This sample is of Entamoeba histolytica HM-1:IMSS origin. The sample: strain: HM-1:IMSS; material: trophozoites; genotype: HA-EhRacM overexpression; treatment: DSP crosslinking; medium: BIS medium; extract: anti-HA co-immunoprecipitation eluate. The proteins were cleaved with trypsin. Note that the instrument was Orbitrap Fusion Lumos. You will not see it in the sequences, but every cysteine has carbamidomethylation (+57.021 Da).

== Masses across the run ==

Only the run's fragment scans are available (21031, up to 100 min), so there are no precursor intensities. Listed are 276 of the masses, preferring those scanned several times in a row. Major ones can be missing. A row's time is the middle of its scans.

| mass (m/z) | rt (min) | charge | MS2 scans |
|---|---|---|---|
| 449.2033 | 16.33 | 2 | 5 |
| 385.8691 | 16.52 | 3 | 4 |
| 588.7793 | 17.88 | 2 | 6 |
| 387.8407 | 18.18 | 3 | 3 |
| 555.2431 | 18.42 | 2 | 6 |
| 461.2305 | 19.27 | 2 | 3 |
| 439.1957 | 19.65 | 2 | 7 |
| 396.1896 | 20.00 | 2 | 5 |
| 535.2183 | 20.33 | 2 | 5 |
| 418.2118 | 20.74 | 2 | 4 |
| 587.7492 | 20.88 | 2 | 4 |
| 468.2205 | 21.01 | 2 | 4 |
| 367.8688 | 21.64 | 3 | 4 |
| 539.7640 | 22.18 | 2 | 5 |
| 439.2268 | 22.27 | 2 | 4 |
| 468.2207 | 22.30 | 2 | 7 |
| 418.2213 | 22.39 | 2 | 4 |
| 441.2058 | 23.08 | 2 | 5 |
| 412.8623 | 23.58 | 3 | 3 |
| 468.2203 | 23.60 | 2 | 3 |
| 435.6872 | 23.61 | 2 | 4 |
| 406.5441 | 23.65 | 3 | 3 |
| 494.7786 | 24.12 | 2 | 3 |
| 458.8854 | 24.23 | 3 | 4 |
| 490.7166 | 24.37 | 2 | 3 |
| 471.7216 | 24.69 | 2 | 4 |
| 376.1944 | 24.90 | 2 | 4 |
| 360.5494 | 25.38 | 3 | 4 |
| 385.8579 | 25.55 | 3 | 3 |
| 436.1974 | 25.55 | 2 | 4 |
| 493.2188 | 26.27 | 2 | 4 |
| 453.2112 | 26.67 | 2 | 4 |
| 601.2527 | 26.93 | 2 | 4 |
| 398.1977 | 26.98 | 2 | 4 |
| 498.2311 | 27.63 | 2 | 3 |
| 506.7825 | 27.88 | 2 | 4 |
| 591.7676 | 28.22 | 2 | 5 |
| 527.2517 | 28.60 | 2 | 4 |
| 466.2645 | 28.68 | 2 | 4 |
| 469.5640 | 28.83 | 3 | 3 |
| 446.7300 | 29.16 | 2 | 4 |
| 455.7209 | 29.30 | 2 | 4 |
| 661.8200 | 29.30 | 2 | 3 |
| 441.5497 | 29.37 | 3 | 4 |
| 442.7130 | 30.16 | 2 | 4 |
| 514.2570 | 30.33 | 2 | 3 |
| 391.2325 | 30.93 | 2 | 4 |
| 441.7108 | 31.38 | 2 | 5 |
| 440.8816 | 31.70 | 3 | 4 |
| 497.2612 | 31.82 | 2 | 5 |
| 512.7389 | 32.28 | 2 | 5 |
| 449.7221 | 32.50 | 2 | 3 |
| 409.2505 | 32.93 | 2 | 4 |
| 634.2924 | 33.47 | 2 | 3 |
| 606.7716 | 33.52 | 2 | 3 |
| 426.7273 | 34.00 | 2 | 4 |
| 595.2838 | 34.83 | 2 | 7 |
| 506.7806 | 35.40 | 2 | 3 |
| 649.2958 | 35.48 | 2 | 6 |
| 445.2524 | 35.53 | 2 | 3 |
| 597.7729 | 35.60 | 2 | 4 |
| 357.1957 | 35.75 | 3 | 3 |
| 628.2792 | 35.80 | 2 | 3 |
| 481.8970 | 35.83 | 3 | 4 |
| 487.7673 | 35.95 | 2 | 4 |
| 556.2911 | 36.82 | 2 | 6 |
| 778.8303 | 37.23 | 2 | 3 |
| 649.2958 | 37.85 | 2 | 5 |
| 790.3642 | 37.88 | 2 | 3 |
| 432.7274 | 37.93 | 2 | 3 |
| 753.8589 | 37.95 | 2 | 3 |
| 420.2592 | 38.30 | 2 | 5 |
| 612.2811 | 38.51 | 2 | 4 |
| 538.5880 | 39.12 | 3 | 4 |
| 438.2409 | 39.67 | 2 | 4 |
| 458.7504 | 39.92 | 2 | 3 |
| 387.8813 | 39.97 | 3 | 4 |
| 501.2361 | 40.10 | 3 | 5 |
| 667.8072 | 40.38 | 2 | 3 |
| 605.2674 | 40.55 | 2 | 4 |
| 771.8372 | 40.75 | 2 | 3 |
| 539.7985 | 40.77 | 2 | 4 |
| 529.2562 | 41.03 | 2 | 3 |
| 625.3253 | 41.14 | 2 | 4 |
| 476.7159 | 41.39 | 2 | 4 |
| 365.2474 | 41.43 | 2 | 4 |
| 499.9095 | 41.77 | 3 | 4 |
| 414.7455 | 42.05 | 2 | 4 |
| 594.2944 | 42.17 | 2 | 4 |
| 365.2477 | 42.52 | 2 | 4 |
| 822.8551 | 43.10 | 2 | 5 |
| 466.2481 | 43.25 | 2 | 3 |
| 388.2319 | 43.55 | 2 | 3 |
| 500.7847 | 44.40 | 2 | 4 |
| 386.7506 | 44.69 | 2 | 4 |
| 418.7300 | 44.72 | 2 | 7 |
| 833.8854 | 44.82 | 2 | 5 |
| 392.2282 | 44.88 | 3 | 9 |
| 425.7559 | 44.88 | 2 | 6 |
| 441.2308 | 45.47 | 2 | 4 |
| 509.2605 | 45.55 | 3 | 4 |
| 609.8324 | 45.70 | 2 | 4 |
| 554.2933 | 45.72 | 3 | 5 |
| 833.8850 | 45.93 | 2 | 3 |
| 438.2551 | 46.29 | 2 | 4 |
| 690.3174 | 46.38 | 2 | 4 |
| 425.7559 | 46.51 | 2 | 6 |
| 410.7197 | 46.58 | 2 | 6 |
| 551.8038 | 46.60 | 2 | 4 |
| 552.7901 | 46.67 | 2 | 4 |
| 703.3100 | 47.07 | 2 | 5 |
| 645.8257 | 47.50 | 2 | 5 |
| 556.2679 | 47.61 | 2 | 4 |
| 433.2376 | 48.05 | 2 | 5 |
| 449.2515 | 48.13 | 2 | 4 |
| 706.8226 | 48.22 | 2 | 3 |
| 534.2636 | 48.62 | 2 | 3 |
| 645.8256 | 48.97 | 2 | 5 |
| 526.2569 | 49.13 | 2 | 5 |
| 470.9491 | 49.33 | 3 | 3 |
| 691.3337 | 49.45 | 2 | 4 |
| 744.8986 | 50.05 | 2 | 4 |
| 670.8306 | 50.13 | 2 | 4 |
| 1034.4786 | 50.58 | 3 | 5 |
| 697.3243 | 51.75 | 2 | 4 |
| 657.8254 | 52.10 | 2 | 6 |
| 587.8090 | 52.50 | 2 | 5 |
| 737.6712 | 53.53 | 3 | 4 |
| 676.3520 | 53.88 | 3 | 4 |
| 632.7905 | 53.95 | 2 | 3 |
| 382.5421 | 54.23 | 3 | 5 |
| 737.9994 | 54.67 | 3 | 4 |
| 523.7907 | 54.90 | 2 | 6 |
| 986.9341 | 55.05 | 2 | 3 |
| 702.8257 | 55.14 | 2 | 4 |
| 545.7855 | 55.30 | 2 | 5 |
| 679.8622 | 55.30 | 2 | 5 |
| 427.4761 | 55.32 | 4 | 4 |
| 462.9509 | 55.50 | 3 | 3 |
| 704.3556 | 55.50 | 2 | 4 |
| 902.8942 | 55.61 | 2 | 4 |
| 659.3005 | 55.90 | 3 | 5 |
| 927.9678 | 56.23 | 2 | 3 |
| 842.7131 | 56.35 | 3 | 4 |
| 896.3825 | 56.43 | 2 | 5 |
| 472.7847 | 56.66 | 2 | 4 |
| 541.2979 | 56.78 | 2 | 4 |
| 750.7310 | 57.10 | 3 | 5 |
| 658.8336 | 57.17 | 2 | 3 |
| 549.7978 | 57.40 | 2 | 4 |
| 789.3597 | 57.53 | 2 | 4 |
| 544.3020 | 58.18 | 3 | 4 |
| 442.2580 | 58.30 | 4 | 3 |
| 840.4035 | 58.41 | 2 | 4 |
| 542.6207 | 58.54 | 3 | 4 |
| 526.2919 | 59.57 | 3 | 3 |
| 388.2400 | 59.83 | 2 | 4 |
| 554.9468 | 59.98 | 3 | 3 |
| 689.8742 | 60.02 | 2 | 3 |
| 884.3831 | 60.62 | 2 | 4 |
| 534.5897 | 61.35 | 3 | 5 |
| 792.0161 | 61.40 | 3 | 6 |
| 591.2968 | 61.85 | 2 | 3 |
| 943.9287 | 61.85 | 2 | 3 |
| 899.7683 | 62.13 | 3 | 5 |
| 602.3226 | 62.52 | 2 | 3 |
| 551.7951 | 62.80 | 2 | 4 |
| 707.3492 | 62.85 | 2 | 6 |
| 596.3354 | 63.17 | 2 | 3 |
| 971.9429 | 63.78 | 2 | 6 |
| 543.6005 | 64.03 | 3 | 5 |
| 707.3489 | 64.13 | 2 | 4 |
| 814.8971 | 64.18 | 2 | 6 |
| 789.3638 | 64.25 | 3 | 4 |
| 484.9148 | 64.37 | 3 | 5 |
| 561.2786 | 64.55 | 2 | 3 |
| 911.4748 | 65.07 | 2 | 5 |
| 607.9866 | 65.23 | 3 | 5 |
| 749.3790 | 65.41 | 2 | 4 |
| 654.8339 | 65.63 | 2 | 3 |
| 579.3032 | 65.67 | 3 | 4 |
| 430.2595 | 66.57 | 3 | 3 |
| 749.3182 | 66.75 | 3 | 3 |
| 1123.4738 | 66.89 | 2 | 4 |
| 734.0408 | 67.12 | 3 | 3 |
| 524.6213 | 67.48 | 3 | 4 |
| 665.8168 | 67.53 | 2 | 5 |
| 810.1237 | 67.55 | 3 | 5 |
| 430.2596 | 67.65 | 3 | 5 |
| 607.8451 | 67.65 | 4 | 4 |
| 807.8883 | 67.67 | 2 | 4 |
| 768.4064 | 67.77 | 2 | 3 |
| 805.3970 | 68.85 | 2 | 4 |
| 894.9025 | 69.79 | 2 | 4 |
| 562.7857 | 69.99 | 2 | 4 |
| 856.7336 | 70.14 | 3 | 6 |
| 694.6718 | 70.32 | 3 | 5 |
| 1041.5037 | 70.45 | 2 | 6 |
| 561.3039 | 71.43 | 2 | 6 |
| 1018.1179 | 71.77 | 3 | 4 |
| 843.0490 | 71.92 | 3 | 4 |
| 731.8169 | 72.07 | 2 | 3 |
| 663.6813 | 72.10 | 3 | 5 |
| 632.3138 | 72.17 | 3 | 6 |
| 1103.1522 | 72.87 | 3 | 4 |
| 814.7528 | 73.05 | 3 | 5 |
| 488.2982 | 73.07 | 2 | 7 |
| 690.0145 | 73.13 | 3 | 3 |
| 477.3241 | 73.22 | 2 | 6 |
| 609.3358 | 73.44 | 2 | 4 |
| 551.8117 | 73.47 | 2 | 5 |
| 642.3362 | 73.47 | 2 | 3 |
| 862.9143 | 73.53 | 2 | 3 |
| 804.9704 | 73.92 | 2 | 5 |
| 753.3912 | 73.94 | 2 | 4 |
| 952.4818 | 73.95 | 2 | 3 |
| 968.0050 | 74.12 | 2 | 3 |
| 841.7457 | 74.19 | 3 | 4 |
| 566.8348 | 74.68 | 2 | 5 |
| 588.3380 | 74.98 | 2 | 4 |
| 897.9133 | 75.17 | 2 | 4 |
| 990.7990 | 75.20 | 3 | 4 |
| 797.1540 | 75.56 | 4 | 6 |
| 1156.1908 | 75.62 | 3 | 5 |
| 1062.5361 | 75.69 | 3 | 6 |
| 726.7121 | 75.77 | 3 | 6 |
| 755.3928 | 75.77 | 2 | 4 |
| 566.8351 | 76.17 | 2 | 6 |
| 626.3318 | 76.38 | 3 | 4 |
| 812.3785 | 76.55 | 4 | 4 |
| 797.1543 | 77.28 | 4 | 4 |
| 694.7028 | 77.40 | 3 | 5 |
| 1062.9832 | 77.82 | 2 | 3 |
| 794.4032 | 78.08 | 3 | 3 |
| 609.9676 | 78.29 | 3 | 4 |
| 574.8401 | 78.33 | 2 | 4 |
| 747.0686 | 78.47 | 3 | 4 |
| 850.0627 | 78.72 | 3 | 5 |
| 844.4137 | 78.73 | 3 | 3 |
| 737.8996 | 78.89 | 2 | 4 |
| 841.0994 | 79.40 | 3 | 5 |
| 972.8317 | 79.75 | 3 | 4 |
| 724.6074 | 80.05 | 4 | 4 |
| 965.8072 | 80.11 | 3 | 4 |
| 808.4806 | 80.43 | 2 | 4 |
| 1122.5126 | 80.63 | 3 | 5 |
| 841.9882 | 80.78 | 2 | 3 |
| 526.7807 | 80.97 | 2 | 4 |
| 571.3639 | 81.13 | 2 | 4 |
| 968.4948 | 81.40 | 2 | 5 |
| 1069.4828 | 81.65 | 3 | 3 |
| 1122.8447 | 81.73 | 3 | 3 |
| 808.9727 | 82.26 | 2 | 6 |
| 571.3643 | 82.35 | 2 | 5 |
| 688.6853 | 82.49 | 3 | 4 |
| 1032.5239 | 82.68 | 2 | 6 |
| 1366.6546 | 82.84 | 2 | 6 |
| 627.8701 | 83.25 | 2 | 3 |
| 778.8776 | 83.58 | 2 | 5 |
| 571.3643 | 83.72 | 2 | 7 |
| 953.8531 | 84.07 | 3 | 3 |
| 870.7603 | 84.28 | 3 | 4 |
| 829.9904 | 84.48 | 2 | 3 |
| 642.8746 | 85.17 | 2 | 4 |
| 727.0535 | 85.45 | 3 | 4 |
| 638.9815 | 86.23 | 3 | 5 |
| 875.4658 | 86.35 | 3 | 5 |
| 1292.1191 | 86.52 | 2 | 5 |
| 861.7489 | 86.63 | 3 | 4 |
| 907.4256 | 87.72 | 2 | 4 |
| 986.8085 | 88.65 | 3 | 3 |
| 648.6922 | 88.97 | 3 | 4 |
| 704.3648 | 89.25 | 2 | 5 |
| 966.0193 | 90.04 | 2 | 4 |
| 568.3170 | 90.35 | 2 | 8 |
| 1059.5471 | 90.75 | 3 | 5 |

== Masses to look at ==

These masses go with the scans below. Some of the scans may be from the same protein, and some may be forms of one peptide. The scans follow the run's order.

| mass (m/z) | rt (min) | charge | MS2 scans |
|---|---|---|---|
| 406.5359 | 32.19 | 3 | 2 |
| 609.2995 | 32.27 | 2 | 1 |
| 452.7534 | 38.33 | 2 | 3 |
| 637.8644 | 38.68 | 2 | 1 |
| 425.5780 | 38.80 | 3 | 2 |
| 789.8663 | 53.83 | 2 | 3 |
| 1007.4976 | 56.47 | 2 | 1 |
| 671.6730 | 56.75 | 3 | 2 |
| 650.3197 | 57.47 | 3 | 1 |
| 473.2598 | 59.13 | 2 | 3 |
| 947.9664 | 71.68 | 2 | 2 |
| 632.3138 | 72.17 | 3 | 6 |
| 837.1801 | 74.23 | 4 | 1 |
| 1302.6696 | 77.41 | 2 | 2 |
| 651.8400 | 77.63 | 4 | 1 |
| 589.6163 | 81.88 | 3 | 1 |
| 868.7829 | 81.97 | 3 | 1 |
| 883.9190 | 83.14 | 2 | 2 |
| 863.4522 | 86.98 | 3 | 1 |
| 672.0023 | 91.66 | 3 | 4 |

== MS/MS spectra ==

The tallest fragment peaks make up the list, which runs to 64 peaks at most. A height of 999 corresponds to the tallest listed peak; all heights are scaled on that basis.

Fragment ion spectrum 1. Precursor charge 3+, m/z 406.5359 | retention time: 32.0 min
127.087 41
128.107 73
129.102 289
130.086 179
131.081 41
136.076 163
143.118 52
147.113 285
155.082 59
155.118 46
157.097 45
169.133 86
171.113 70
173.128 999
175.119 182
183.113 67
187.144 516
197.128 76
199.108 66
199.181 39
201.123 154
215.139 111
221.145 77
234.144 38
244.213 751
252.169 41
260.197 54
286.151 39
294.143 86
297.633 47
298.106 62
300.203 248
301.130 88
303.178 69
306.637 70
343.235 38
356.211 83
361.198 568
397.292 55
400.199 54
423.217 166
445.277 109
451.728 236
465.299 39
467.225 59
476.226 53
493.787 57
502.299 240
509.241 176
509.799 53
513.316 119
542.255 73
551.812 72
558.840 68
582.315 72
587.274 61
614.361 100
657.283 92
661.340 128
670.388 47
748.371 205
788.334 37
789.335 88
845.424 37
Marked peaks:
- y1, 175.119
- y2, 361.198
- y3, 476.226
- y5, 661.340
- y6, 748.371
- y7, 845.424
- y7++, 423.217
- y8++, 451.728
- y9++, 509.241
- b2, 201.123
- b2-H2O, 183.113
- a2, 173.128
Top candidate: TVDGPSGKDWR (prob. 99%)

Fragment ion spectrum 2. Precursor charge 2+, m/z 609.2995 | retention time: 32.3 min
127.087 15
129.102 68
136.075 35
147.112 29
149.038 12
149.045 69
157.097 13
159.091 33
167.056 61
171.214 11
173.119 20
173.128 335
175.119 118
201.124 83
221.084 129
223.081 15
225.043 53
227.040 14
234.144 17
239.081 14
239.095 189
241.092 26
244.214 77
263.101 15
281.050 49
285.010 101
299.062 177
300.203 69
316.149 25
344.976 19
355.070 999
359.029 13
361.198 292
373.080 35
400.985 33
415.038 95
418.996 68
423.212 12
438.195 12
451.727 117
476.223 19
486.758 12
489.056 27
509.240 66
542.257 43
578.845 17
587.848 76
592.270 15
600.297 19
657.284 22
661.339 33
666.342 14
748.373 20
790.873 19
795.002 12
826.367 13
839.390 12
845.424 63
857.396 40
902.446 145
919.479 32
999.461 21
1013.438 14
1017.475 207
Same neutral mass as scan 1, in a different charge state and at about the same time. Recurring here: scan 1's y2, y3, y5, y6, y7, y7++, y8++ and y9++.
Marked peaks:
- y1, 175.119
- y2, 361.198
- y3, 476.223
- y5, 661.339
- y6, 748.373
- y7, 845.424
- y7++, 423.212
- y8, 902.446
- y8++, 451.727
- y9, 1017.475
- y9++, 509.240
- b2, 201.124
- b3, 316.149
- b9, 857.396
- y9-H2O, 999.461
- b9-H2O, 839.390
- a2, 173.128
- parent-H2O++, 600.297
- W immonium, 159.091
Top candidate: TVDGPSGKDWR (prob. 99%)

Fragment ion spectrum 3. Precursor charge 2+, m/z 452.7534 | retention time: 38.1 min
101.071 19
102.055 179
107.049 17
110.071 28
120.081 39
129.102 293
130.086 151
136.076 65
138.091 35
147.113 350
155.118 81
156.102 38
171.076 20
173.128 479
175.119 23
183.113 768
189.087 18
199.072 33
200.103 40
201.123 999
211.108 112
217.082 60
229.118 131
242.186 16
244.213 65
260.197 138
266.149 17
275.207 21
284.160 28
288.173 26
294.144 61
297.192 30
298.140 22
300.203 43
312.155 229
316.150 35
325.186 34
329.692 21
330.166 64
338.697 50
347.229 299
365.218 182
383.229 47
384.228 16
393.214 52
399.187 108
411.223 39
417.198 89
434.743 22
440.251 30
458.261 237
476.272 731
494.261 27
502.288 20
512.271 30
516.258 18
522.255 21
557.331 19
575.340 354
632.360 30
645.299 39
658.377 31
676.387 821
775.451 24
Marked peaks:
- y1, 147.113
- y2, 260.197
- y3, 347.229
- y4, 476.272
- y5, 575.340
- y5++, 288.173
- y6, 676.387
- y6++, 338.697
- y7, 775.451
- b2, 229.118
- b3, 330.166
- y1-H2O, 129.102
- y1-NH3, 130.086
- y2-H2O, 242.186
- y4-H2O, 458.261
- y5-H2O, 557.331
- y6-H2O, 658.377
- y6-H2O++, 329.692
- b2-H2O, 211.108
- b3-H2O, 312.155
- b4-H2O, 411.223
- a1, 102.055
- a2, 201.123
- internal-ES-CO, 189.087
- internal-ES-H2O, 199.072
- internal-ES, 217.082
- internal-VES-H2O, 298.140
- internal-VES, 316.150
- internal-TVES, 417.198
Top candidate: EVTVESIK (prob. 99%)

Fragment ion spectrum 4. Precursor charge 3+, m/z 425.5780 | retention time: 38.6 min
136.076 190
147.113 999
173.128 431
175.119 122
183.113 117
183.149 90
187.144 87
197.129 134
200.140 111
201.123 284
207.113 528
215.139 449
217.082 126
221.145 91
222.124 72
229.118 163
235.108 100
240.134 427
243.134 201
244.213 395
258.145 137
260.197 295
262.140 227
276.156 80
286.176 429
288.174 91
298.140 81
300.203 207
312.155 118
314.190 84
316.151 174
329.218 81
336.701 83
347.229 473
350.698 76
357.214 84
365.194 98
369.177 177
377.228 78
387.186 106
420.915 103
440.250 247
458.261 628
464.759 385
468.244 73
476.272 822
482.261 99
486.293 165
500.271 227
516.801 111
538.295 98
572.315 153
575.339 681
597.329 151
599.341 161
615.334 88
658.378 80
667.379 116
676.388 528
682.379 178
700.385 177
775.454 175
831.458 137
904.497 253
Against scan 3, the neutral mass is about 370.22 Da heavier. Shared peaks include scan 3's y1, y2, y3, y4, y5, y5++, y6 and y7. Shifted by that mass: scan 3's b2 to 599.341 (b5 here), b3 to 700.385 (b6 here).
Marked peaks:
- y1, 147.113
- y2, 260.197
- y3, 347.229
- y4, 476.272
- y5, 575.339
- y5++, 288.174
- y6, 676.388
- y7, 775.454
- y8, 904.497
- y9++, 516.801
- b2, 243.134
- b4, 500.271
- b5, 599.341
- b6, 700.385
- b6++, 350.698
- y3-H2O, 329.218
- y4-H2O, 458.261
- y6-H2O, 658.378
- y10-H2O++, 572.315
- b4-H2O, 482.261
- b6-H2O, 682.379
- a2, 215.139
- internal-VT-CO, 173.128
- internal-VT-H2O, 183.113
- internal-VT, 201.123
- internal-ES, 217.082
- internal-EV, 229.118
- internal-EK-H2O, 240.134
- internal-EK, 258.145
- internal-VES-H2O, 298.140
- internal-VES, 316.151
- internal-KEV, 357.214
- internal-EKE-H2O, 369.177
- internal-EKE, 387.186
Top candidate: LEKEVTVESIK (prob. 99%)

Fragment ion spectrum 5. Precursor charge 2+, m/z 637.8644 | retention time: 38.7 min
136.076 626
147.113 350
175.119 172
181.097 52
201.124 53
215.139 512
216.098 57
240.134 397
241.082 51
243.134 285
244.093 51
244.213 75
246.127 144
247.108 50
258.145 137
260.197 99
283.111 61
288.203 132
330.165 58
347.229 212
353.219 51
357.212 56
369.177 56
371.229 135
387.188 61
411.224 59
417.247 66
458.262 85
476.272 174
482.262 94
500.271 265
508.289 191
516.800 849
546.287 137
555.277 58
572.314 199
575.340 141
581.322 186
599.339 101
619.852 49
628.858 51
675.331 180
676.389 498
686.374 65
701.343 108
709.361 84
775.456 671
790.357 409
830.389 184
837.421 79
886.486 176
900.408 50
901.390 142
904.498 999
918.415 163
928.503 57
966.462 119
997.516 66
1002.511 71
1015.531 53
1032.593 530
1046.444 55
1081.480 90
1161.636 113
Same neutral mass as scan 4, in a different charge state and at about the same time. The peaks in common include that scan's y2, y3, y4, y5, y6, y7, y8 and y9++.
Marked peaks:
- y1, 147.113
- y2, 260.197
- y3, 347.229
- y4, 476.272
- y5, 575.340
- y6, 676.389
- y7, 775.456
- y8, 904.498
- y9, 1032.593
- y9++, 516.800
- y10, 1161.636
- y10++, 581.322
- b2, 243.134
- b3, 371.229
- b4, 500.271
- b5, 599.339
- b8, 928.503
- b9, 1015.531
- y4-H2O, 458.262
- y8-H2O, 886.486
- y9-NH3++, 508.289
- y10-H2O++, 572.314
- b3-H2O, 353.219
- b4-H2O, 482.262
- b9-H2O, 997.516
- a2, 215.139
- parent-H2O++, 628.858
- internal-VT, 201.124
- internal-EVT, 330.165
- internal-KEV, 357.212
- internal-EKE-H2O, 369.177
- internal-EKE, 387.188
Top candidate: LEKEVTVESIK (prob. 99%)
Likely co-fragmented peptide: KEISNEEYQDEEEIR (3+), giving y1 175.119, b2 258.145, y2 288.203, y3 417.247, y4 546.287, y5 675.331, b6 701.343, y6 790.357, b7 830.389, y7 918.415, y8 1081.480

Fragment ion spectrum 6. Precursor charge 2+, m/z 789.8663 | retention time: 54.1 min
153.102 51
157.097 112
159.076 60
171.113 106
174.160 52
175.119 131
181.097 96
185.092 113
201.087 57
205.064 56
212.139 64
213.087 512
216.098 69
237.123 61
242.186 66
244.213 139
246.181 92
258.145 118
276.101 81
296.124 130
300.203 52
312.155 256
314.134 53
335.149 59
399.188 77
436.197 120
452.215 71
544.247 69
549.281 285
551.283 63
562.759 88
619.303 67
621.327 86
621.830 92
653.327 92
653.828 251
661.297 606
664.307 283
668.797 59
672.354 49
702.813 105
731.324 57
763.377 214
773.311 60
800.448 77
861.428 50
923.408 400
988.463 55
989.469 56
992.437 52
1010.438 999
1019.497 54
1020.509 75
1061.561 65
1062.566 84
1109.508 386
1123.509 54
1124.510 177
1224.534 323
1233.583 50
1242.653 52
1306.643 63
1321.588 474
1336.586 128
Marked peaks:
- y1, 175.119
- y2, 335.149
- y3, 436.197
- y4, 549.281
- y5, 664.307
- y6, 763.377
- y7, 923.408
- y8, 1010.438
- y9, 1109.508
- y10, 1224.534
- y11, 1321.588
- y11++, 661.297
- b2, 157.097
- b3, 258.145
- y8-H2O, 992.437
- y12-H2O++, 702.813
- y13-H2O++, 731.324
- b5-H2O, 452.215
- b6-H2O, 551.283
- internal-GT, 159.076
- internal-PD-CO, 185.092
- internal-PD, 213.087
- internal-TPD-H2O, 296.124
- internal-PDV, 312.155
- internal-TPD, 314.134
- internal-PDVS, 399.188
Top candidate: VGTPDVSCVDLTCR (prob. 99%)

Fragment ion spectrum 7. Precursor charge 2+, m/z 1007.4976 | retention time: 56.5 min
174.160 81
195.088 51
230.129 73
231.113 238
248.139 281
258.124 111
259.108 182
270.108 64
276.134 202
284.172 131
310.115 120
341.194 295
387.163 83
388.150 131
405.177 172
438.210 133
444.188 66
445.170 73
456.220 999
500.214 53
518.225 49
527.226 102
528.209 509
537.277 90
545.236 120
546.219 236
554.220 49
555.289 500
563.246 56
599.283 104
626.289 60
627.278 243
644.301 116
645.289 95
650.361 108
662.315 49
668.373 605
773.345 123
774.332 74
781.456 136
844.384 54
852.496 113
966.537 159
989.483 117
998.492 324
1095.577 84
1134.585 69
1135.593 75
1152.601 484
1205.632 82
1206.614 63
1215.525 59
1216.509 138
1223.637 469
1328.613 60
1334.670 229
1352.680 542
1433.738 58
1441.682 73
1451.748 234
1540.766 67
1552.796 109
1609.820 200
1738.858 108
Marked peaks:
- y2, 284.172
- y3, 341.194
- y4, 456.220
- y5, 555.289
- y6, 668.373
- y7, 781.456
- y8, 852.496
- y9, 966.537
- y10, 1095.577
- y11, 1152.601
- y12, 1223.637
- y13, 1352.680
- y14, 1451.748
- y15, 1552.796
- y16, 1609.820
- y17, 1738.858
- b2, 276.134
- b3, 405.177
- b5, 563.246
- b6, 662.315
- y4-H2O, 438.210
- y11-H2O, 1134.585
- y12-H2O, 1205.632
- y12-NH3, 1206.614
- y13-H2O, 1334.670
- y14-H2O, 1433.738
- b2-H2O, 258.124
- b2-NH3, 259.108
- b3-H2O, 387.163
- b3-NH3, 388.150
- b4-H2O, 444.188
- b4-NH3, 445.170
- b5-H2O, 545.236
- b5-NH3, 546.219
- b6-H2O, 644.301
- b6-NH3, 645.289
- b7-H2O, 773.345
- b7-NH3, 774.332
- b8-H2O, 844.384
- b12-H2O, 1215.525
- b12-NH3, 1216.509
- b13-H2O, 1328.613
- b15-H2O, 1540.766
- a2, 248.139
- parent-H2O++, 998.492
- internal-GH, 195.088
- internal-N[Deamidated]GH, 310.115
- y11-H2O M+1, 1135.593
Top candidate: QFEGTVEAGENAIIVN[Deamidated]GHK (prob. 99%)

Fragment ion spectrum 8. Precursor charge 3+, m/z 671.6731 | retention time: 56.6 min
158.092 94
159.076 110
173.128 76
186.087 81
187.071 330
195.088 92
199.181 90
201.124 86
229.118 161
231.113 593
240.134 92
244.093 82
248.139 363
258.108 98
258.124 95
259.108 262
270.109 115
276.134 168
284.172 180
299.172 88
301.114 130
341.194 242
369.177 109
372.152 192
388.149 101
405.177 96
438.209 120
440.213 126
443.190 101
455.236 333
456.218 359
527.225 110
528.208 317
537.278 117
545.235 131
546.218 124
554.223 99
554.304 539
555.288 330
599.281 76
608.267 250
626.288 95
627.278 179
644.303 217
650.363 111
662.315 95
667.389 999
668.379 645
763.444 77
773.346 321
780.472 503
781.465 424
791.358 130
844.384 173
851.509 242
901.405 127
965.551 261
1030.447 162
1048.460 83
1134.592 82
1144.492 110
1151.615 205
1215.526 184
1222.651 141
Against scan 7, the neutral mass is about 0.98 Da lighter. The peaks in common include scan 7's b2, b3, b6, y2 and y3. Shifted by that mass: scan 7's y4 to 455.236, y5 to 554.304, y6 to 667.389, y7 to 780.472, y8 to 851.509.
Marked peaks:
- y2, 284.172
- y3, 341.194
- y4, 455.236
- y5, 554.304
- y6, 667.389
- y7, 780.472
- y8, 851.509
- y9, 965.551
- y11, 1151.615
- y12, 1222.651
- b2, 276.134
- b3, 405.177
- b6, 662.315
- b7, 791.358
- b10, 1048.460
- y4-NH3, 438.209
- y5-NH3, 537.278
- y6-NH3, 650.363
- y7-NH3, 763.444
- y11-NH3, 1134.592
- b2-H2O, 258.124
- b2-NH3, 259.108
- b3-NH3, 388.149
- b5-H2O, 545.235
- b5-NH3, 546.218
- b6-H2O, 644.303
- b7-H2O, 773.346
- b8-H2O, 844.384
- b9-H2O, 901.405
- b10-H2O, 1030.447
- b11-H2O, 1144.492
- b12-H2O, 1215.526
- a2, 248.139
- internal-NA-CO, 158.092
- internal-GT, 159.076
- internal-TV-CO, 173.128
- internal-NA, 186.087
- internal-EG, 187.071
- internal-GH, 195.088
- internal-TV, 201.124
- internal-VE, 229.118
- internal-EN, 244.093
- internal-EAG, 258.108
- internal-NAI, 299.172
- internal-GEN, 301.114
- internal-AGEN, 372.152
Top candidate: QFEGTVEAGENAIIVNGHK (prob. 99%)

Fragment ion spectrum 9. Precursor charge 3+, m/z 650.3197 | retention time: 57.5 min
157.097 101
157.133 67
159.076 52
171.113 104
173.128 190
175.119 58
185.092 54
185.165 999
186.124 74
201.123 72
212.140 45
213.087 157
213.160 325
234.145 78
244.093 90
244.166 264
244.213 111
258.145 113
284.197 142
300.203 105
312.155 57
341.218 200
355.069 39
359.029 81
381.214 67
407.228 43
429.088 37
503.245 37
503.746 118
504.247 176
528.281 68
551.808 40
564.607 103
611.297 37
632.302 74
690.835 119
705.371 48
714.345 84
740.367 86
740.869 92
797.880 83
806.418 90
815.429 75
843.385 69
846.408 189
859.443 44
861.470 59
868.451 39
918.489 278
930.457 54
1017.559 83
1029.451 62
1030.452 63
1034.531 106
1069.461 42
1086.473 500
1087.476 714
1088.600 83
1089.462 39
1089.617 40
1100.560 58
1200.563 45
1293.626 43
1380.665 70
Relative to scan 6, the neutral mass is about 370.22 Da heavier. Shared peaks include scan 6's b2 and b3. Shifted by that mass: scan 6's y2 to 705.371 (y5 here), y3 to 806.418 (y6 here), y5 to 1034.531 (y8 here), y7 to 1293.626 (y10 here), y8 to 1380.665 (y11 here).
Marked peaks:
- y5, 705.371
- y6, 806.418
- y8, 1034.531
- y10, 1293.626
- y11, 1380.665
- y11++, 690.835
- y12++, 740.367
- y13++, 797.880
- y14++, 846.408
- y14+++, 564.607
- b2, 157.097
- b3, 258.145
- b10, 1030.452
- y12++ M+1, 740.869
Top candidate: VGTPDVSCVDLTCRLEK (prob. 90%)
Likely co-fragmented peptide: SLGIDPDYVPPK (2+), giving b2 201.123, y2 244.166, y3 341.218, y7 815.429, y8 930.457, y10 1100.560

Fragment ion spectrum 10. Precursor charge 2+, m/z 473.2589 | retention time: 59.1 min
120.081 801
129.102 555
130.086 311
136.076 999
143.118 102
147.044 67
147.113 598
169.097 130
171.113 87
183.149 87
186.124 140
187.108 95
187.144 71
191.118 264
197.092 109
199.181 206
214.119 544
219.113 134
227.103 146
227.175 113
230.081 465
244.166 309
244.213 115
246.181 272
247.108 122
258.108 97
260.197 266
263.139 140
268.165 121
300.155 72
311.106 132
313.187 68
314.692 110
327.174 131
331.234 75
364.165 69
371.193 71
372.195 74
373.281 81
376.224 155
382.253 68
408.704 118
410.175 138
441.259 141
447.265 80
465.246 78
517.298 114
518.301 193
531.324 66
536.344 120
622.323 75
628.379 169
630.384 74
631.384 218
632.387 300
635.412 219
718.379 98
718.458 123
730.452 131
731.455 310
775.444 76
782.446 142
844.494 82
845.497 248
Marked peaks:
- y1, 147.113
- y2, 260.197
- y3, 373.281
- y4, 536.344
- y5, 635.412
- y6, 782.446
- b2, 311.106
- b3, 410.175
- y1-H2O, 129.102
- y1-NH3, 130.086
- b2-CH4SO, 247.108
- b5-CH4SO, 622.323
- parent-CH4SO++, 441.259
- internal-VYL, 376.224
- Y immonium, 136.076
Top candidate: YM[Oxidation]VYLLK (prob. 99%)
Likely co-fragmented peptide: VNVLADALK (2+), giving b2 214.119, b3 313.187, y3 331.234, y5 517.298, y6 630.384

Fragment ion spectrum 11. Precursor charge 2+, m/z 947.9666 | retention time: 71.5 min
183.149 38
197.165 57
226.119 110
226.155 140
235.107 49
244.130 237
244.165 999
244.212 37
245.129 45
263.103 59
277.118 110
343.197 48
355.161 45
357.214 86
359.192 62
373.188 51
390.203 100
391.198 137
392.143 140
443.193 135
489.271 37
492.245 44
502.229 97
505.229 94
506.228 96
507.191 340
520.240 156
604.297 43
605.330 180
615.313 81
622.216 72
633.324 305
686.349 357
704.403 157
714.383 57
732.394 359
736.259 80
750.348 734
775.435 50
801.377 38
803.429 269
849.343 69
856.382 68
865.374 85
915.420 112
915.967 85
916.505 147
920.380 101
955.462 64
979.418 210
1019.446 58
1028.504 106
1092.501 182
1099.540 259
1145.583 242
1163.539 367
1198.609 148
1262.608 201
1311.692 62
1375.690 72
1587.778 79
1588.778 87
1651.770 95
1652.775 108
Marked peaks:
- y2, 244.165
- y3, 359.192
- y4, 506.228
- y6, 750.348
- y7, 865.374
- y8, 979.418
- y9, 1092.501
- y10, 1163.539
- y11, 1262.608
- y12, 1375.690
- b2, 244.130
- b3, 391.198
- b4, 520.240
- b5, 633.324
- b6, 732.394
- b7, 803.429
- b8, 916.505
- b10, 1145.583
- b14, 1651.770
- y2-H2O, 226.155
- y7-CH4SO, 801.377
- y8-CH4SO, 915.420
- y9-CH4SO, 1028.504
- y10-CH4SO, 1099.540
- y11-CH4SO, 1198.609
- y12-CH4SO, 1311.692
- b2-H2O, 226.119
- b3-H2O, 373.188
- b4-H2O, 502.229
- b5-H2O, 615.313
- b6-H2O, 714.383
- b12-H2O++, 686.349
- b14-CH4SO, 1587.778
- a4, 492.245
- a5, 605.330
- a7, 775.435
- parent-CH4SO++, 915.967
- internal-DF-CO, 235.107
- internal-PF, 245.129
- internal-DF, 263.103
- internal-FE, 277.118
- internal-FEL, 390.203
- internal-DFE, 392.143
- internal-FELV, 489.271
- internal-DFEL, 505.229
- internal-DPFM[Oxidation], 507.191
- b14-CH4SO M+1, 1588.778
- b14 M+1, 1652.775
Top candidate: KDFELVAINDPFM[Oxidation]DPK (prob. 99%)

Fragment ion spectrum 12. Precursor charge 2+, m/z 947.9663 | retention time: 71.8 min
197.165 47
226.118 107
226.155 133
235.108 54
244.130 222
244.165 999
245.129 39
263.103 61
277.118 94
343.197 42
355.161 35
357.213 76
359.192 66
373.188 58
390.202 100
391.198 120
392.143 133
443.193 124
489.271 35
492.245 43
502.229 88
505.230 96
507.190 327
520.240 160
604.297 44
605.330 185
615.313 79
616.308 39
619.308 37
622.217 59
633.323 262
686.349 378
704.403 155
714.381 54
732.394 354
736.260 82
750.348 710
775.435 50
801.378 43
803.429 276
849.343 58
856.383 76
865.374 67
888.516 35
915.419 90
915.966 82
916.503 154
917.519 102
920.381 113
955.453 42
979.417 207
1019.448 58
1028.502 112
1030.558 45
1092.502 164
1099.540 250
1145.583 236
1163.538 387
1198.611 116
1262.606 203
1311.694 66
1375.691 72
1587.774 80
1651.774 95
The same precursor as scan 11 and at about the same time. Shared peaks include that scan's y3, y6, y7, y8, y9, y10, y11 and y12.
Marked peaks:
- y2, 244.165
- y3, 359.192
- y6, 750.348
- y7, 865.374
- y8, 979.417
- y9, 1092.502
- y10, 1163.538
- y11, 1262.606
- y12, 1375.691
- b2, 244.130
- b3, 391.198
- b4, 520.240
- b5, 633.323
- b6, 732.394
- b7, 803.429
- b9, 1030.558
- b10, 1145.583
- b14, 1651.774
- y2-H2O, 226.155
- y7-CH4SO, 801.378
- y8-CH4SO, 915.419
- y9-CH4SO, 1028.502
- y10-CH4SO, 1099.540
- y11-CH4SO, 1198.611
- y12-CH4SO, 1311.694
- b2-H2O, 226.118
- b3-H2O, 373.188
- b4-H2O, 502.229
- b5-H2O, 615.313
- b6-H2O, 714.381
- b12-H2O++, 686.349
- b14-CH4SO, 1587.774
- a4, 492.245
- a5, 605.330
- a7, 775.435
- parent-CH4SO++, 915.966
- internal-DF-CO, 235.108
- internal-PF, 245.129
- internal-DF, 263.103
- internal-FE, 277.118
- internal-FEL, 390.202
- internal-DFE, 392.143
- internal-FELV, 489.271
- internal-DFEL, 505.230
- internal-DPFM[Oxidation], 507.190
Top candidate: KDFELVAINDPFM[Oxidation]DPK (prob. 99%)

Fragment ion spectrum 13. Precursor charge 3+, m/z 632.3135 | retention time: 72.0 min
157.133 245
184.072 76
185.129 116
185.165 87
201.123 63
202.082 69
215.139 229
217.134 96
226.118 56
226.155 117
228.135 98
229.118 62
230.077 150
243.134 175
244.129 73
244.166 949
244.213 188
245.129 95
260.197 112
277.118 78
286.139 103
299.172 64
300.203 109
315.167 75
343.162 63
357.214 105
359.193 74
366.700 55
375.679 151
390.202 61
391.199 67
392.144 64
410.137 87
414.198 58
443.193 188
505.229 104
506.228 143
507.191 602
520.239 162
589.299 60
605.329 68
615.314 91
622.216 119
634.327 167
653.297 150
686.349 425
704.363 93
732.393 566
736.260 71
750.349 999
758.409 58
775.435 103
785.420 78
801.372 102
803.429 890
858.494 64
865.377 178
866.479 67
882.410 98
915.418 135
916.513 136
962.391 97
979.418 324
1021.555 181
The same neutral mass as scan 11, at another charge and at about the same time. Shared peaks include scan 11's b7, b8, y2, y3, y4, y6, y7 and y8.
Marked peaks:
- y2, 244.166
- y3, 359.193
- y4, 506.228
- y5, 653.297
- y6, 750.349
- y6++, 375.679
- y7, 865.377
- y8, 979.418
- b2, 244.129
- b3, 391.199
- b4, 520.239
- b6, 732.393
- b6++, 366.700
- b7, 803.429
- b8, 916.513
- y2-H2O, 226.155
- y5-CH4SO, 589.299
- y8-CH4SO, 915.418
- y8-NH3, 962.391
- b2-H2O, 226.118
- b5-H2O, 615.314
- b7-H2O, 785.420
- b12-H2O++, 686.349
- a7, 775.435
- internal-AI-CO, 157.133
- internal-AI, 185.129
- internal-ND-CO, 202.082
- internal-EL-CO, 215.139
- internal-PF-CO, 217.134
- internal-IN, 228.135
- internal-ND, 230.077
- internal-EL, 243.134
- internal-PF, 245.129
- internal-FE, 277.118
- internal-AIN, 299.172
- internal-IND, 343.162
- internal-FEL, 390.202
- internal-DFE, 392.144
- internal-FM[Oxidation]D, 410.137
- internal-AIND, 414.198
- internal-DFEL, 505.229
- internal-DPFM[Oxidation], 507.191
Top candidate: KDFELVAINDPFM[Oxidation]DPK (prob. 99%)

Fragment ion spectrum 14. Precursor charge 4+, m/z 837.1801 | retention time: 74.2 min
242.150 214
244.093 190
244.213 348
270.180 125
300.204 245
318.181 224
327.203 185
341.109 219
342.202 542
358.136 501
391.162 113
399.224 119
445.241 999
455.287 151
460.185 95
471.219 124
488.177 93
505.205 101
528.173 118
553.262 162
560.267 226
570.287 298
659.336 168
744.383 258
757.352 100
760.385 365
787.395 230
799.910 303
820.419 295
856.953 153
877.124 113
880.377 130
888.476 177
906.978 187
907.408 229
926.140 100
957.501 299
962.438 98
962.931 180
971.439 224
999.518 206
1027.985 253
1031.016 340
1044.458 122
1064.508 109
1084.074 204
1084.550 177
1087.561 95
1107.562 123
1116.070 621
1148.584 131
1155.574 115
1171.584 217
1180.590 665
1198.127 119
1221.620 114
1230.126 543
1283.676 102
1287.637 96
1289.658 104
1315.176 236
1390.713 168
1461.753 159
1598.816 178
Marked peaks:
- y5, 445.241
- y6, 560.267
- y7, 659.336
- y8, 760.385
- y9, 888.476
- y13, 1289.658
- y14, 1390.713
- y15, 1461.753
- y16, 1598.816
- y16++, 799.910
- y18++, 906.978
- y19++, 957.501
- y20++, 1031.016
- y21++, 1087.561
- y22++, 1116.070
- y22+++, 744.383
- y23++, 1180.590
- y23+++, 787.395
- y24++, 1230.126
- y24+++, 820.419
- y26++, 1315.176
- y26+++, 877.124
- y27+++, 926.140
- b3, 327.203
- b5, 570.287
- y10-NH3, 999.518
- y12-NH3, 1171.584
- y22-CH4SO++, 1084.074
- y22-NH3++, 1107.562
- y23-CH4SO++, 1148.584
- y24-CH4SO++, 1198.127
- y24-NH3++, 1221.620
- b5-NH3, 553.262
- b7-NH3, 757.352
- b11-NH3, 1155.574
- internal-NE, 244.093
- internal-GIV, 270.180
- internal-FGI, 318.181
- internal-IVE, 342.202
- internal-NNE, 358.136
- internal-NEF, 391.162
- internal-GIVE, 399.224
- internal-INNE, 471.219
- internal-NNEF, 505.205
Top candidate: VINNEFGIVEGLM[Oxidation]TTIHATTATQKTVDGPSGK (prob. 99%)

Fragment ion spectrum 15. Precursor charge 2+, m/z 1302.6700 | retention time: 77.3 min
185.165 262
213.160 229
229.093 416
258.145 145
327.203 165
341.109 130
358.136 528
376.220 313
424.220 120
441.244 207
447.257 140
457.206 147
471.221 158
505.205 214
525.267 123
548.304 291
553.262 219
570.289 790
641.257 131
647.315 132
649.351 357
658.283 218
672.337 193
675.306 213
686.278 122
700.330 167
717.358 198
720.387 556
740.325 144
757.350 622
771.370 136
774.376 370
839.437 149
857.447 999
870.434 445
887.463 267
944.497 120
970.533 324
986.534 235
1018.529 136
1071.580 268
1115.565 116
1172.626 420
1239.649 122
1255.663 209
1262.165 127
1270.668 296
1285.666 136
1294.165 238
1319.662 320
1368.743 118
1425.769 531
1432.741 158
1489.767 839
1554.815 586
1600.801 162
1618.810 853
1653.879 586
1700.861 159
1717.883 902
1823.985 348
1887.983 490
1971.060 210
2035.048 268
Against scan 14, the neutral mass is about 741.37 Da lighter. The peaks in common include that scan's b3 and b5. Moved by the same mass, divided by the ion's charge: that scan's y13 to 548.304 (y5 here), y14 to 649.351 (y6 here), y15 to 720.387 (y7 here), y16 to 857.447 (y8 here), y26++ to 944.497 (y18++ here).
Marked peaks:
- y3, 376.220
- y4, 447.257
- y5, 548.304
- y6, 649.351
- y7, 720.387
- y8, 857.447
- y9, 970.533
- y10, 1071.580
- y11, 1172.626
- y12, 1319.662
- y14, 1489.767
- y15, 1618.810
- y16, 1717.883
- y18, 1887.983
- y18++, 944.497
- y19, 2035.048
- b2, 213.160
- b3, 327.203
- b4, 441.244
- b5, 570.289
- b6, 717.358
- b7, 774.376
- b8, 887.463
- b9, 986.534
- b10, 1115.565
- y2-NH3, 258.145
- y8-H2O, 839.437
- y12-CH4SO, 1255.663
- y13-CH4SO, 1368.743
- y14-CH4SO, 1425.769
- y15-CH4SO, 1554.815
- y15-H2O, 1600.801
- y16-CH4SO, 1653.879
- y16-NH3, 1700.861
- y18-CH4SO, 1823.985
- y19-CH4SO, 1971.060
- b4-NH3, 424.220
- b5-NH3, 553.262
- b6-NH3, 700.330
- b7-NH3, 757.350
- b8-NH3, 870.434
- a2, 185.165
- parent-CH4SO++, 1270.668
- parent-NH3++, 1294.165
- internal-NN, 229.093
- internal-NNE, 358.136
- internal-INNE, 471.221
- internal-NNEF, 505.205
Top candidate: VINNEFGIVEGLM[Oxidation]TTIHATTATQK (prob. 99%)

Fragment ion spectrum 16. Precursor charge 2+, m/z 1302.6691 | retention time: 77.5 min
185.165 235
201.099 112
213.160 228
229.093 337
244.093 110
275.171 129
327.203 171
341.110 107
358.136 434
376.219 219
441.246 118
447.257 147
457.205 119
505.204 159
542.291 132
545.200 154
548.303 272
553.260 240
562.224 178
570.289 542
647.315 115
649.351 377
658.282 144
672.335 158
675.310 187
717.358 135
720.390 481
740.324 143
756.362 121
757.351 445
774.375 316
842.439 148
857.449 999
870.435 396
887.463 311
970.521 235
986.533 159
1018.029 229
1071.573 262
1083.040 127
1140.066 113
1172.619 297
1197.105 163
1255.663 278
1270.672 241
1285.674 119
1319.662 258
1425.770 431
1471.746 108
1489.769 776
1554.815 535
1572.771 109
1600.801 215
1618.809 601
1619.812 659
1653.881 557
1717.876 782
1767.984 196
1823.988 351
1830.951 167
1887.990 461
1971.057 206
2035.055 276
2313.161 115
The same precursor as scan 15 and at about the same time. The peaks in common include that scan's y10, y11, y12, y14, y15, y16, y18 and y19.
Marked peaks:
- y2, 275.171
- y3, 376.219
- y4, 447.257
- y5, 548.303
- y6, 649.351
- y7, 720.390
- y8, 857.449
- y9, 970.521
- y10, 1071.573
- y11, 1172.619
- y12, 1319.662
- y14, 1489.769
- y15, 1618.809
- y16, 1717.876
- y17, 1830.951
- y18, 1887.990
- y19, 2035.055
- y19++, 1018.029
- b2, 213.160
- b3, 327.203
- b4, 441.246
- b5, 570.289
- b6, 717.358
- b7, 774.375
- b8, 887.463
- b9, 986.533
- b12, 1285.674
- y12-CH4SO, 1255.663
- y14-CH4SO, 1425.770
- y14-H2O, 1471.746
- y15-CH4SO, 1554.815
- y15-H2O, 1600.801
- y16-CH4SO, 1653.881
- y18-CH4SO, 1823.988
- y19-CH4SO, 1971.057
- b5-NH3, 553.260
- b7-H2O, 756.362
- b7-NH3, 757.351
- b8-NH3, 870.435
- b22-NH3, 2313.161
- a2, 185.165
- a5, 542.291
- parent-CH4SO++, 1270.672
- internal-NN-CO, 201.099
- internal-NN, 229.093
- internal-NE, 244.093
- internal-NNE, 358.136
- internal-NNEF, 505.204
- y15 M+1, 1619.812
Top candidate: VINNEFGIVEGLM[Oxidation]TTIHATTATQK (prob. 99%)

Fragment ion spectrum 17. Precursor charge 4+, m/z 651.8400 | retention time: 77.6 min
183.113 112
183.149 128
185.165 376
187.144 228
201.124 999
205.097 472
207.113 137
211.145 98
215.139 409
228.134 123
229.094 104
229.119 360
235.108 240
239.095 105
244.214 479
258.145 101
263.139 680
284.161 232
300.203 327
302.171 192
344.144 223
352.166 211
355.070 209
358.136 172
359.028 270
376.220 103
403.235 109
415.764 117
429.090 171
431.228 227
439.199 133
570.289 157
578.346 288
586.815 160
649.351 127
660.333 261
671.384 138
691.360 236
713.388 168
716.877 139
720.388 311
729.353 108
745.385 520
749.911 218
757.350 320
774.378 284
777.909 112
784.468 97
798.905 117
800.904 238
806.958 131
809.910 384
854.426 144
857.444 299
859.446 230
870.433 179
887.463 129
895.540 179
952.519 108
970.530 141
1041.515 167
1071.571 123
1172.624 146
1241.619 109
Same neutral mass as scan 15, at another charge and at about the same time. Shared peaks include that scan's b8, y3, y6, y7, y8, y9, y10 and y11.
Marked peaks:
- y3, 376.220
- y6, 649.351
- y7, 720.388
- y8, 857.444
- y9, 970.530
- y10, 1071.571
- y11, 1172.624
- y11++, 586.815
- y12++, 660.333
- y13++, 716.877
- y14++, 745.385
- y15++, 809.910
- y16++, 859.446
- b5, 570.289
- b7, 774.378
- b8, 887.463
- y2-NH3, 258.145
- y9-H2O, 952.519
- y14-CH4SO++, 713.388
- y15-CH4SO++, 777.909
- y15-H2O++, 800.904
- b7-NH3, 757.350
- b8-NH3, 870.433
- a2, 185.165
- internal-NNE, 358.136
Top candidate: VINNEFGIVEGLM[Oxidation]TTIHATTATQK (prob. 99%)

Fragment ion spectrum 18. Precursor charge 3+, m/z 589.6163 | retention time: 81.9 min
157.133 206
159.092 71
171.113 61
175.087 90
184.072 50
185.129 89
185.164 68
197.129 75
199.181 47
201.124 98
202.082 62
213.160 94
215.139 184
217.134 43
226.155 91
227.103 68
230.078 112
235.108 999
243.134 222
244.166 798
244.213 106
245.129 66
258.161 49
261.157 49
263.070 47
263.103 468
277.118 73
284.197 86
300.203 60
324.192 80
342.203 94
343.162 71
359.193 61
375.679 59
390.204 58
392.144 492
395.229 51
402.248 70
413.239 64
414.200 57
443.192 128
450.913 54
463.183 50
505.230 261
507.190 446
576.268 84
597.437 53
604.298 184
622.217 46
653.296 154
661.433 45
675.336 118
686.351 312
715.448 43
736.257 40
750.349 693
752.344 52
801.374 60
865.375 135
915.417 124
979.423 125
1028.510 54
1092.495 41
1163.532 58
Against scan 12, this peptide measures about 128.09 Da lighter. Recurring here: scan 12's y2, y3, y6, y7, y8, y9 and y10. Moved by the same mass: that scan's b3 to 263.103 (b2 here), b4 to 392.144 (b3 here), b5 to 505.230 (b4 here), b6 to 604.298 (b5 here), b7 to 675.336 (b6 here).
Marked peaks:
- y2, 244.166
- y3, 359.193
- y5, 653.296
- y6, 750.349
- y6++, 375.679
- y7, 865.375
- y8, 979.423
- y9, 1092.495
- y10, 1163.532
- b2, 263.103
- b3, 392.144
- b4, 505.230
- b5, 604.298
- b6, 675.336
- y2-H2O, 226.155
- y6-CH4SO, 686.351
- y7-CH4SO, 801.374
- y8-CH4SO, 915.417
- y9-CH4SO, 1028.510
- a2, 235.108
- internal-AI-CO, 157.133
- internal-VA, 171.113
- internal-AI, 185.129
- internal-LV-CO, 185.164
- internal-ND-CO, 202.082
- internal-LV, 213.160
- internal-EL-CO, 215.139
- internal-PF-CO, 217.134
- internal-ND, 230.078
- internal-EL, 243.134
- internal-PF, 245.129
- internal-M[Oxidation]D, 263.070
- internal-FE, 277.118
- internal-LVA, 284.197
- internal-ELV-H2O, 324.192
- internal-ELV, 342.203
- internal-IND, 343.162
- internal-FEL, 390.204
- internal-ELVA, 413.239
- internal-AIND, 414.200
- internal-DPFM[Oxidation], 507.190
Top candidate: DFELVAINDPFM[Oxidation]DPK (prob. 99%)

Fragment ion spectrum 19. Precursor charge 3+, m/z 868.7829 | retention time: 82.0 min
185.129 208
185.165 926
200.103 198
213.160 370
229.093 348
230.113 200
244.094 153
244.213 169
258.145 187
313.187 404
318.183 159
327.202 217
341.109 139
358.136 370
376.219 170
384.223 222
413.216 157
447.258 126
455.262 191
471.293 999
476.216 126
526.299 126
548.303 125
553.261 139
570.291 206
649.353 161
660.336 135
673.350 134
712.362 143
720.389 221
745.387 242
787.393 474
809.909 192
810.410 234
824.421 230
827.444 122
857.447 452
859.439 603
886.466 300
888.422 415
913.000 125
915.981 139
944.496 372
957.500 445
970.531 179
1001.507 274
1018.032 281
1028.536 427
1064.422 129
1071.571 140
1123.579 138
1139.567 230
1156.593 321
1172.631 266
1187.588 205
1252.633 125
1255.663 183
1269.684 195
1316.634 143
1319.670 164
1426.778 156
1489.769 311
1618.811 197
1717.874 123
The same neutral mass as scan 15, in a different charge state, but 5 min later. Shared peaks include scan 15's y9, y10, y11, y12, y14, y15, y16 and y18++.
Marked peaks:
- y3, 376.219
- y4, 447.258
- y5, 548.303
- y6, 649.353
- y7, 720.389
- y8, 857.447
- y9, 970.531
- y10, 1071.571
- y11, 1172.631
- y12, 1319.670
- y12++, 660.336
- y14, 1489.769
- y14++, 745.387
- y15, 1618.811
- y15++, 809.909
- y16, 1717.874
- y16++, 859.439
- y17++, 915.981
- y18++, 944.496
- y19++, 1018.032
- y21++, 1139.567
- b2, 213.160
- b3, 327.202
- b5, 570.291
- y2-NH3, 258.145
- y12-CH4SO, 1255.663
- y16-CH4SO++, 827.444
- y22-H2O++, 1187.588
- b5-NH3, 553.261
- b22-H2O++, 1156.593
- a2, 185.165
- internal-NN, 229.093
- internal-TQ, 230.113
- internal-NE, 244.094
- internal-FGI, 318.183
- internal-NNE, 358.136
- y15++ M+1, 810.410
Top candidate: VINNEFGIVEGLM[Oxidation]TTIHATTATQK (prob. 99%)

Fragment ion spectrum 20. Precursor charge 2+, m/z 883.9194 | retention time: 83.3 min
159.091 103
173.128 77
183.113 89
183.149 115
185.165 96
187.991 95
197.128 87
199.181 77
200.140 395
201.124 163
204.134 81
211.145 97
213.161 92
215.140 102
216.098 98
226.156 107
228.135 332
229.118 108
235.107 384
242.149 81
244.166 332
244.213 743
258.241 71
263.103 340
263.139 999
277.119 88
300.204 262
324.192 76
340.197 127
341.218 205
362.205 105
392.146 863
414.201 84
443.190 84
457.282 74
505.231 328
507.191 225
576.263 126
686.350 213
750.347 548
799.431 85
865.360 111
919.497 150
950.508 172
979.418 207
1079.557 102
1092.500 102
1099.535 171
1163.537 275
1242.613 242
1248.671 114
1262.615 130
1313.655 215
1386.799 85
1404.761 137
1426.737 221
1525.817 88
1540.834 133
Same neutral mass as scan 18, at another charge. Shared peaks include that scan's b2, b3, b4, y2, y6, y8, y9 and y10.
Marked peaks:
- y2, 244.166
- y6, 750.347
- y8, 979.418
- y9, 1092.500
- y10, 1163.537
- y11, 1262.615
- b2, 263.103
- b3, 392.146
- b4, 505.231
- y2-H2O, 226.156
- y6-CH4SO, 686.350
- y10-CH4SO, 1099.535
- a2, 235.107
- internal-AIND, 414.201
- internal-DPFM[Oxidation], 507.191
Top candidate: DFELVAINDPFM[Oxidation]DPK (prob. 99%)

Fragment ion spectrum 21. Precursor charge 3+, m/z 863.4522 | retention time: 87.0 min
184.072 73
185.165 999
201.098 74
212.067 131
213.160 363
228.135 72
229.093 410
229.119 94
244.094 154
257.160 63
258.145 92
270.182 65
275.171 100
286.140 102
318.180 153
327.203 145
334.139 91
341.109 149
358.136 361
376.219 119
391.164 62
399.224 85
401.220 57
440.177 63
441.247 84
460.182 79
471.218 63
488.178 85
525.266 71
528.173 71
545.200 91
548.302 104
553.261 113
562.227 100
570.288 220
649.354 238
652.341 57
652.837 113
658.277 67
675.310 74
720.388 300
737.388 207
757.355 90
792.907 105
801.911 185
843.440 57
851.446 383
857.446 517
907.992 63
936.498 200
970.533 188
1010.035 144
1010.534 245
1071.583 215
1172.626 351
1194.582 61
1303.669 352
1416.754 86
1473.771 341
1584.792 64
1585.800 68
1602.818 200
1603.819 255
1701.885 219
Relative to scan 16, this peptide measures about 15.99 Da lighter. Recurring here: that scan's y3, y5, y6, y7, y8, y9, y10 and y11. Shifted by that mass, divided by the ion's charge: scan 16's y12 to 1303.669, y14 to 1473.771, y15 to 1602.818, y16 to 1701.885, y19++ to 1010.035.
Marked peaks:
- y2, 275.171
- y3, 376.219
- y5, 548.302
- y6, 649.354
- y7, 720.388
- y8, 857.446
- y9, 970.533
- y10, 1071.583
- y11, 1172.626
- y12, 1303.669
- y12++, 652.341
- y13, 1416.754
- y14, 1473.771
- y14++, 737.388
- y15, 1602.818
- y15++, 801.911
- y16, 1701.885
- y16++, 851.446
- y17++, 907.992
- y18++, 936.498
- y19++, 1010.035
- b2, 213.160
- b3, 327.203
- b4, 441.247
- b5, 570.288
- y2-H2O, 257.160
- y2-NH3, 258.145
- y15-NH3, 1585.800
- y15-H2O++, 792.907
- b5-NH3, 553.261
- b7-NH3, 757.355
- a2, 185.165
- internal-NN-CO, 201.098
- internal-IN, 228.135
- internal-NN, 229.093
- internal-VE, 229.119
- internal-NE, 244.094
- internal-GIV, 270.182
- internal-VEG, 286.140
- internal-FGI, 318.180
- internal-EFG, 334.139
- internal-NNE, 358.136
- internal-NEF, 391.164
- internal-GIVE, 399.224
- internal-INNE, 471.218
- y19++ M+1, 1010.534
- y15 M+1, 1603.819
Top candidate: VINNEFGIVEGLMTTIHATTATQK (prob. 99%)

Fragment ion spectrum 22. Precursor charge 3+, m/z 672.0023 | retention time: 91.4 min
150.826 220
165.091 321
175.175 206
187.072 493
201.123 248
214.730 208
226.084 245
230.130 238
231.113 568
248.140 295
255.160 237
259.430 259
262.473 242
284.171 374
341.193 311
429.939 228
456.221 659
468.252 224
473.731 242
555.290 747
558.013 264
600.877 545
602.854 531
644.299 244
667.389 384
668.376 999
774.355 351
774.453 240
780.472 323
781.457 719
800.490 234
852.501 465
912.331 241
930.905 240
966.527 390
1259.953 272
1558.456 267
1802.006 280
Same neutral mass as scan 7, at another charge, but 35 min later. Shared peaks include that scan's y2, y3, y4, y5, y6, y7, y8 and y9.
Marked peaks:
- y2, 284.171
- y3, 341.193
- y4, 456.221
- y5, 555.290
- y6, 668.376
- y7, 781.457
- y8, 852.501
- y9, 966.527
- b6-H2O, 644.299
- a2, 248.140
Top candidate: QFEGTVEAGENAIIVN[Deamidated]GHK (prob. 90%)

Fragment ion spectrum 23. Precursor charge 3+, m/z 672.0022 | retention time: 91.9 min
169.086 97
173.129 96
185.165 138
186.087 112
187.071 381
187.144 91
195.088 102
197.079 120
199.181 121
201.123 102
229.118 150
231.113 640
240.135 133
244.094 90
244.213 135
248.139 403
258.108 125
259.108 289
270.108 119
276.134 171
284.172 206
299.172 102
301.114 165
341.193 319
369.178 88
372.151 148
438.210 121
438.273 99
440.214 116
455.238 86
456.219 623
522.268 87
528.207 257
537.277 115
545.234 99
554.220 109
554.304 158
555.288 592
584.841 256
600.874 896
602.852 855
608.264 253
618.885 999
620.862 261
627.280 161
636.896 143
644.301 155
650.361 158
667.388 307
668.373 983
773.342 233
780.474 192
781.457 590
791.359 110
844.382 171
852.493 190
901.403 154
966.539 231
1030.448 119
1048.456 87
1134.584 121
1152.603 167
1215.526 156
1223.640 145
Same precursor as scan 22. Shared peaks include scan 22's y2, y3, y4, y5, y6, y7, y8 and y9.
Marked peaks:
- y2, 284.172
- y3, 341.193
- y4, 456.219
- y5, 555.288
- y6, 668.373
- y7, 781.457
- y8, 852.493
- y9, 966.539
- y11, 1152.603
- y12, 1223.640
- y16+++, 537.277
- b2, 276.134
- b7, 791.359
- b10, 1048.456
- y4-H2O, 438.210
- y11-H2O, 1134.584
- b2-NH3, 259.108
- b5-H2O, 545.234
- b6-H2O, 644.301
- b7-H2O, 773.342
- b8-H2O, 844.382
- b9-H2O, 901.403
- b10-H2O, 1030.448
- b12-H2O, 1215.526
- a2, 248.139
- internal-TV-CO, 173.129
- internal-NA, 186.087
- internal-EG, 187.071
- internal-GH, 195.088
- internal-TV, 201.123
- internal-VE, 229.118
- internal-EN, 244.094
- internal-EAG, 258.108
- internal-NAI, 299.172
- internal-GEN, 301.114
- internal-AGEN, 372.151
Top candidate: QFEGTVEAGENAIIVN[Deamidated]GHK (prob. 98%)

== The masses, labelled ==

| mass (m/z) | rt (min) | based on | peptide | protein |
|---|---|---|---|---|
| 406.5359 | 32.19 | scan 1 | TVDGPSGKDWR | Glyceraldehyde-3-phosphate dehydrogenase (C4LVR9) |
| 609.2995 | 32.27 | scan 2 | TVDGPSGKDWR | Glyceraldehyde-3-phosphate dehydrogenase (C4LVR9) |
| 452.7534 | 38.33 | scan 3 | EVTVESIK | Glyceraldehyde-3-phosphate dehydrogenase (C4LVR9) |
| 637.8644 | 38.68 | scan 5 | LEKEVTVESIK | Glyceraldehyde-3-phosphate dehydrogenase (C4LVR9) |
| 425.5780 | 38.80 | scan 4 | LEKEVTVESIK | Glyceraldehyde-3-phosphate dehydrogenase (C4LVR9) |
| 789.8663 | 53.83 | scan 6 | VGTPDVSCVDLTCR | Glyceraldehyde-3-phosphate dehydrogenase (C4LVR9) |
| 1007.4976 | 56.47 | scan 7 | QFEGTVEAGENAIIVN[Deamidated]GHK | Glyceraldehyde-3-phosphate dehydrogenase (C4LVR9) |
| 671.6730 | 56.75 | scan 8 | QFEGTVEAGENAIIVNGHK | Glyceraldehyde-3-phosphate dehydrogenase (C4LVR9) |
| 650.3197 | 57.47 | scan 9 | VGTPDVSCVDLTCRLEK | Glyceraldehyde-3-phosphate dehydrogenase (C4LVR9) |
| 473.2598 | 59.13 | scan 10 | YM[Oxidation]VYLLK | Glyceraldehyde-3-phosphate dehydrogenase (C4LVR9) |
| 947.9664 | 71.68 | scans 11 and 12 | KDFELVAINDPFM[Oxidation]DPK | Glyceraldehyde-3-phosphate dehydrogenase (C4LVR9) |
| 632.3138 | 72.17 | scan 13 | KDFELVAINDPFM[Oxidation]DPK | Glyceraldehyde-3-phosphate dehydrogenase (C4LVR9) |
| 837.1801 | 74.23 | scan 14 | VINNEFGIVEGLM[Oxidation]TTIHATTATQKTVDGPSGK | Glyceraldehyde-3-phosphate dehydrogenase (C4LVR9) |
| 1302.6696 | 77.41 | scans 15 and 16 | VINNEFGIVEGLM[Oxidation]TTIHATTATQK | Glyceraldehyde-3-phosphate dehydrogenase (C4LVR9) |
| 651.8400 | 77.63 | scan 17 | VINNEFGIVEGLM[Oxidation]TTIHATTATQK | Glyceraldehyde-3-phosphate dehydrogenase (C4LVR9) |
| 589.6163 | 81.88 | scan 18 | DFELVAINDPFM[Oxidation]DPK | Glyceraldehyde-3-phosphate dehydrogenase (C4LVR9) |
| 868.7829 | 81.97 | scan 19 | VINNEFGIVEGLM[Oxidation]TTIHATTATQK | Glyceraldehyde-3-phosphate dehydrogenase (C4LVR9) |
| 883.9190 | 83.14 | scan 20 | DFELVAINDPFM[Oxidation]DPK | Glyceraldehyde-3-phosphate dehydrogenase (C4LVR9) |
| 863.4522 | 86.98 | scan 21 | VINNEFGIVEGLMTTIHATTATQK | Glyceraldehyde-3-phosphate dehydrogenase (C4LVR9) |
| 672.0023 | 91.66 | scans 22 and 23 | QFEGTVEAGENAIIVN[Deamidated]GHK | Glyceraldehyde-3-phosphate dehydrogenase (C4LVR9) |

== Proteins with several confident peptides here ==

- Scans 1, 2, 3, 4, 5, 6, 7, 8, 9, 10, 11, 12, 13, 14, 15, 16, 17, 18, 19, 20, 21, 22 and 23: 11 peptides of Glyceraldehyde-3-phosphate dehydrogenase (EHI_008200, C4LVR9). These scans cover residues 25-47, 54-72, 162-196 and 234-258 of its 334 residues.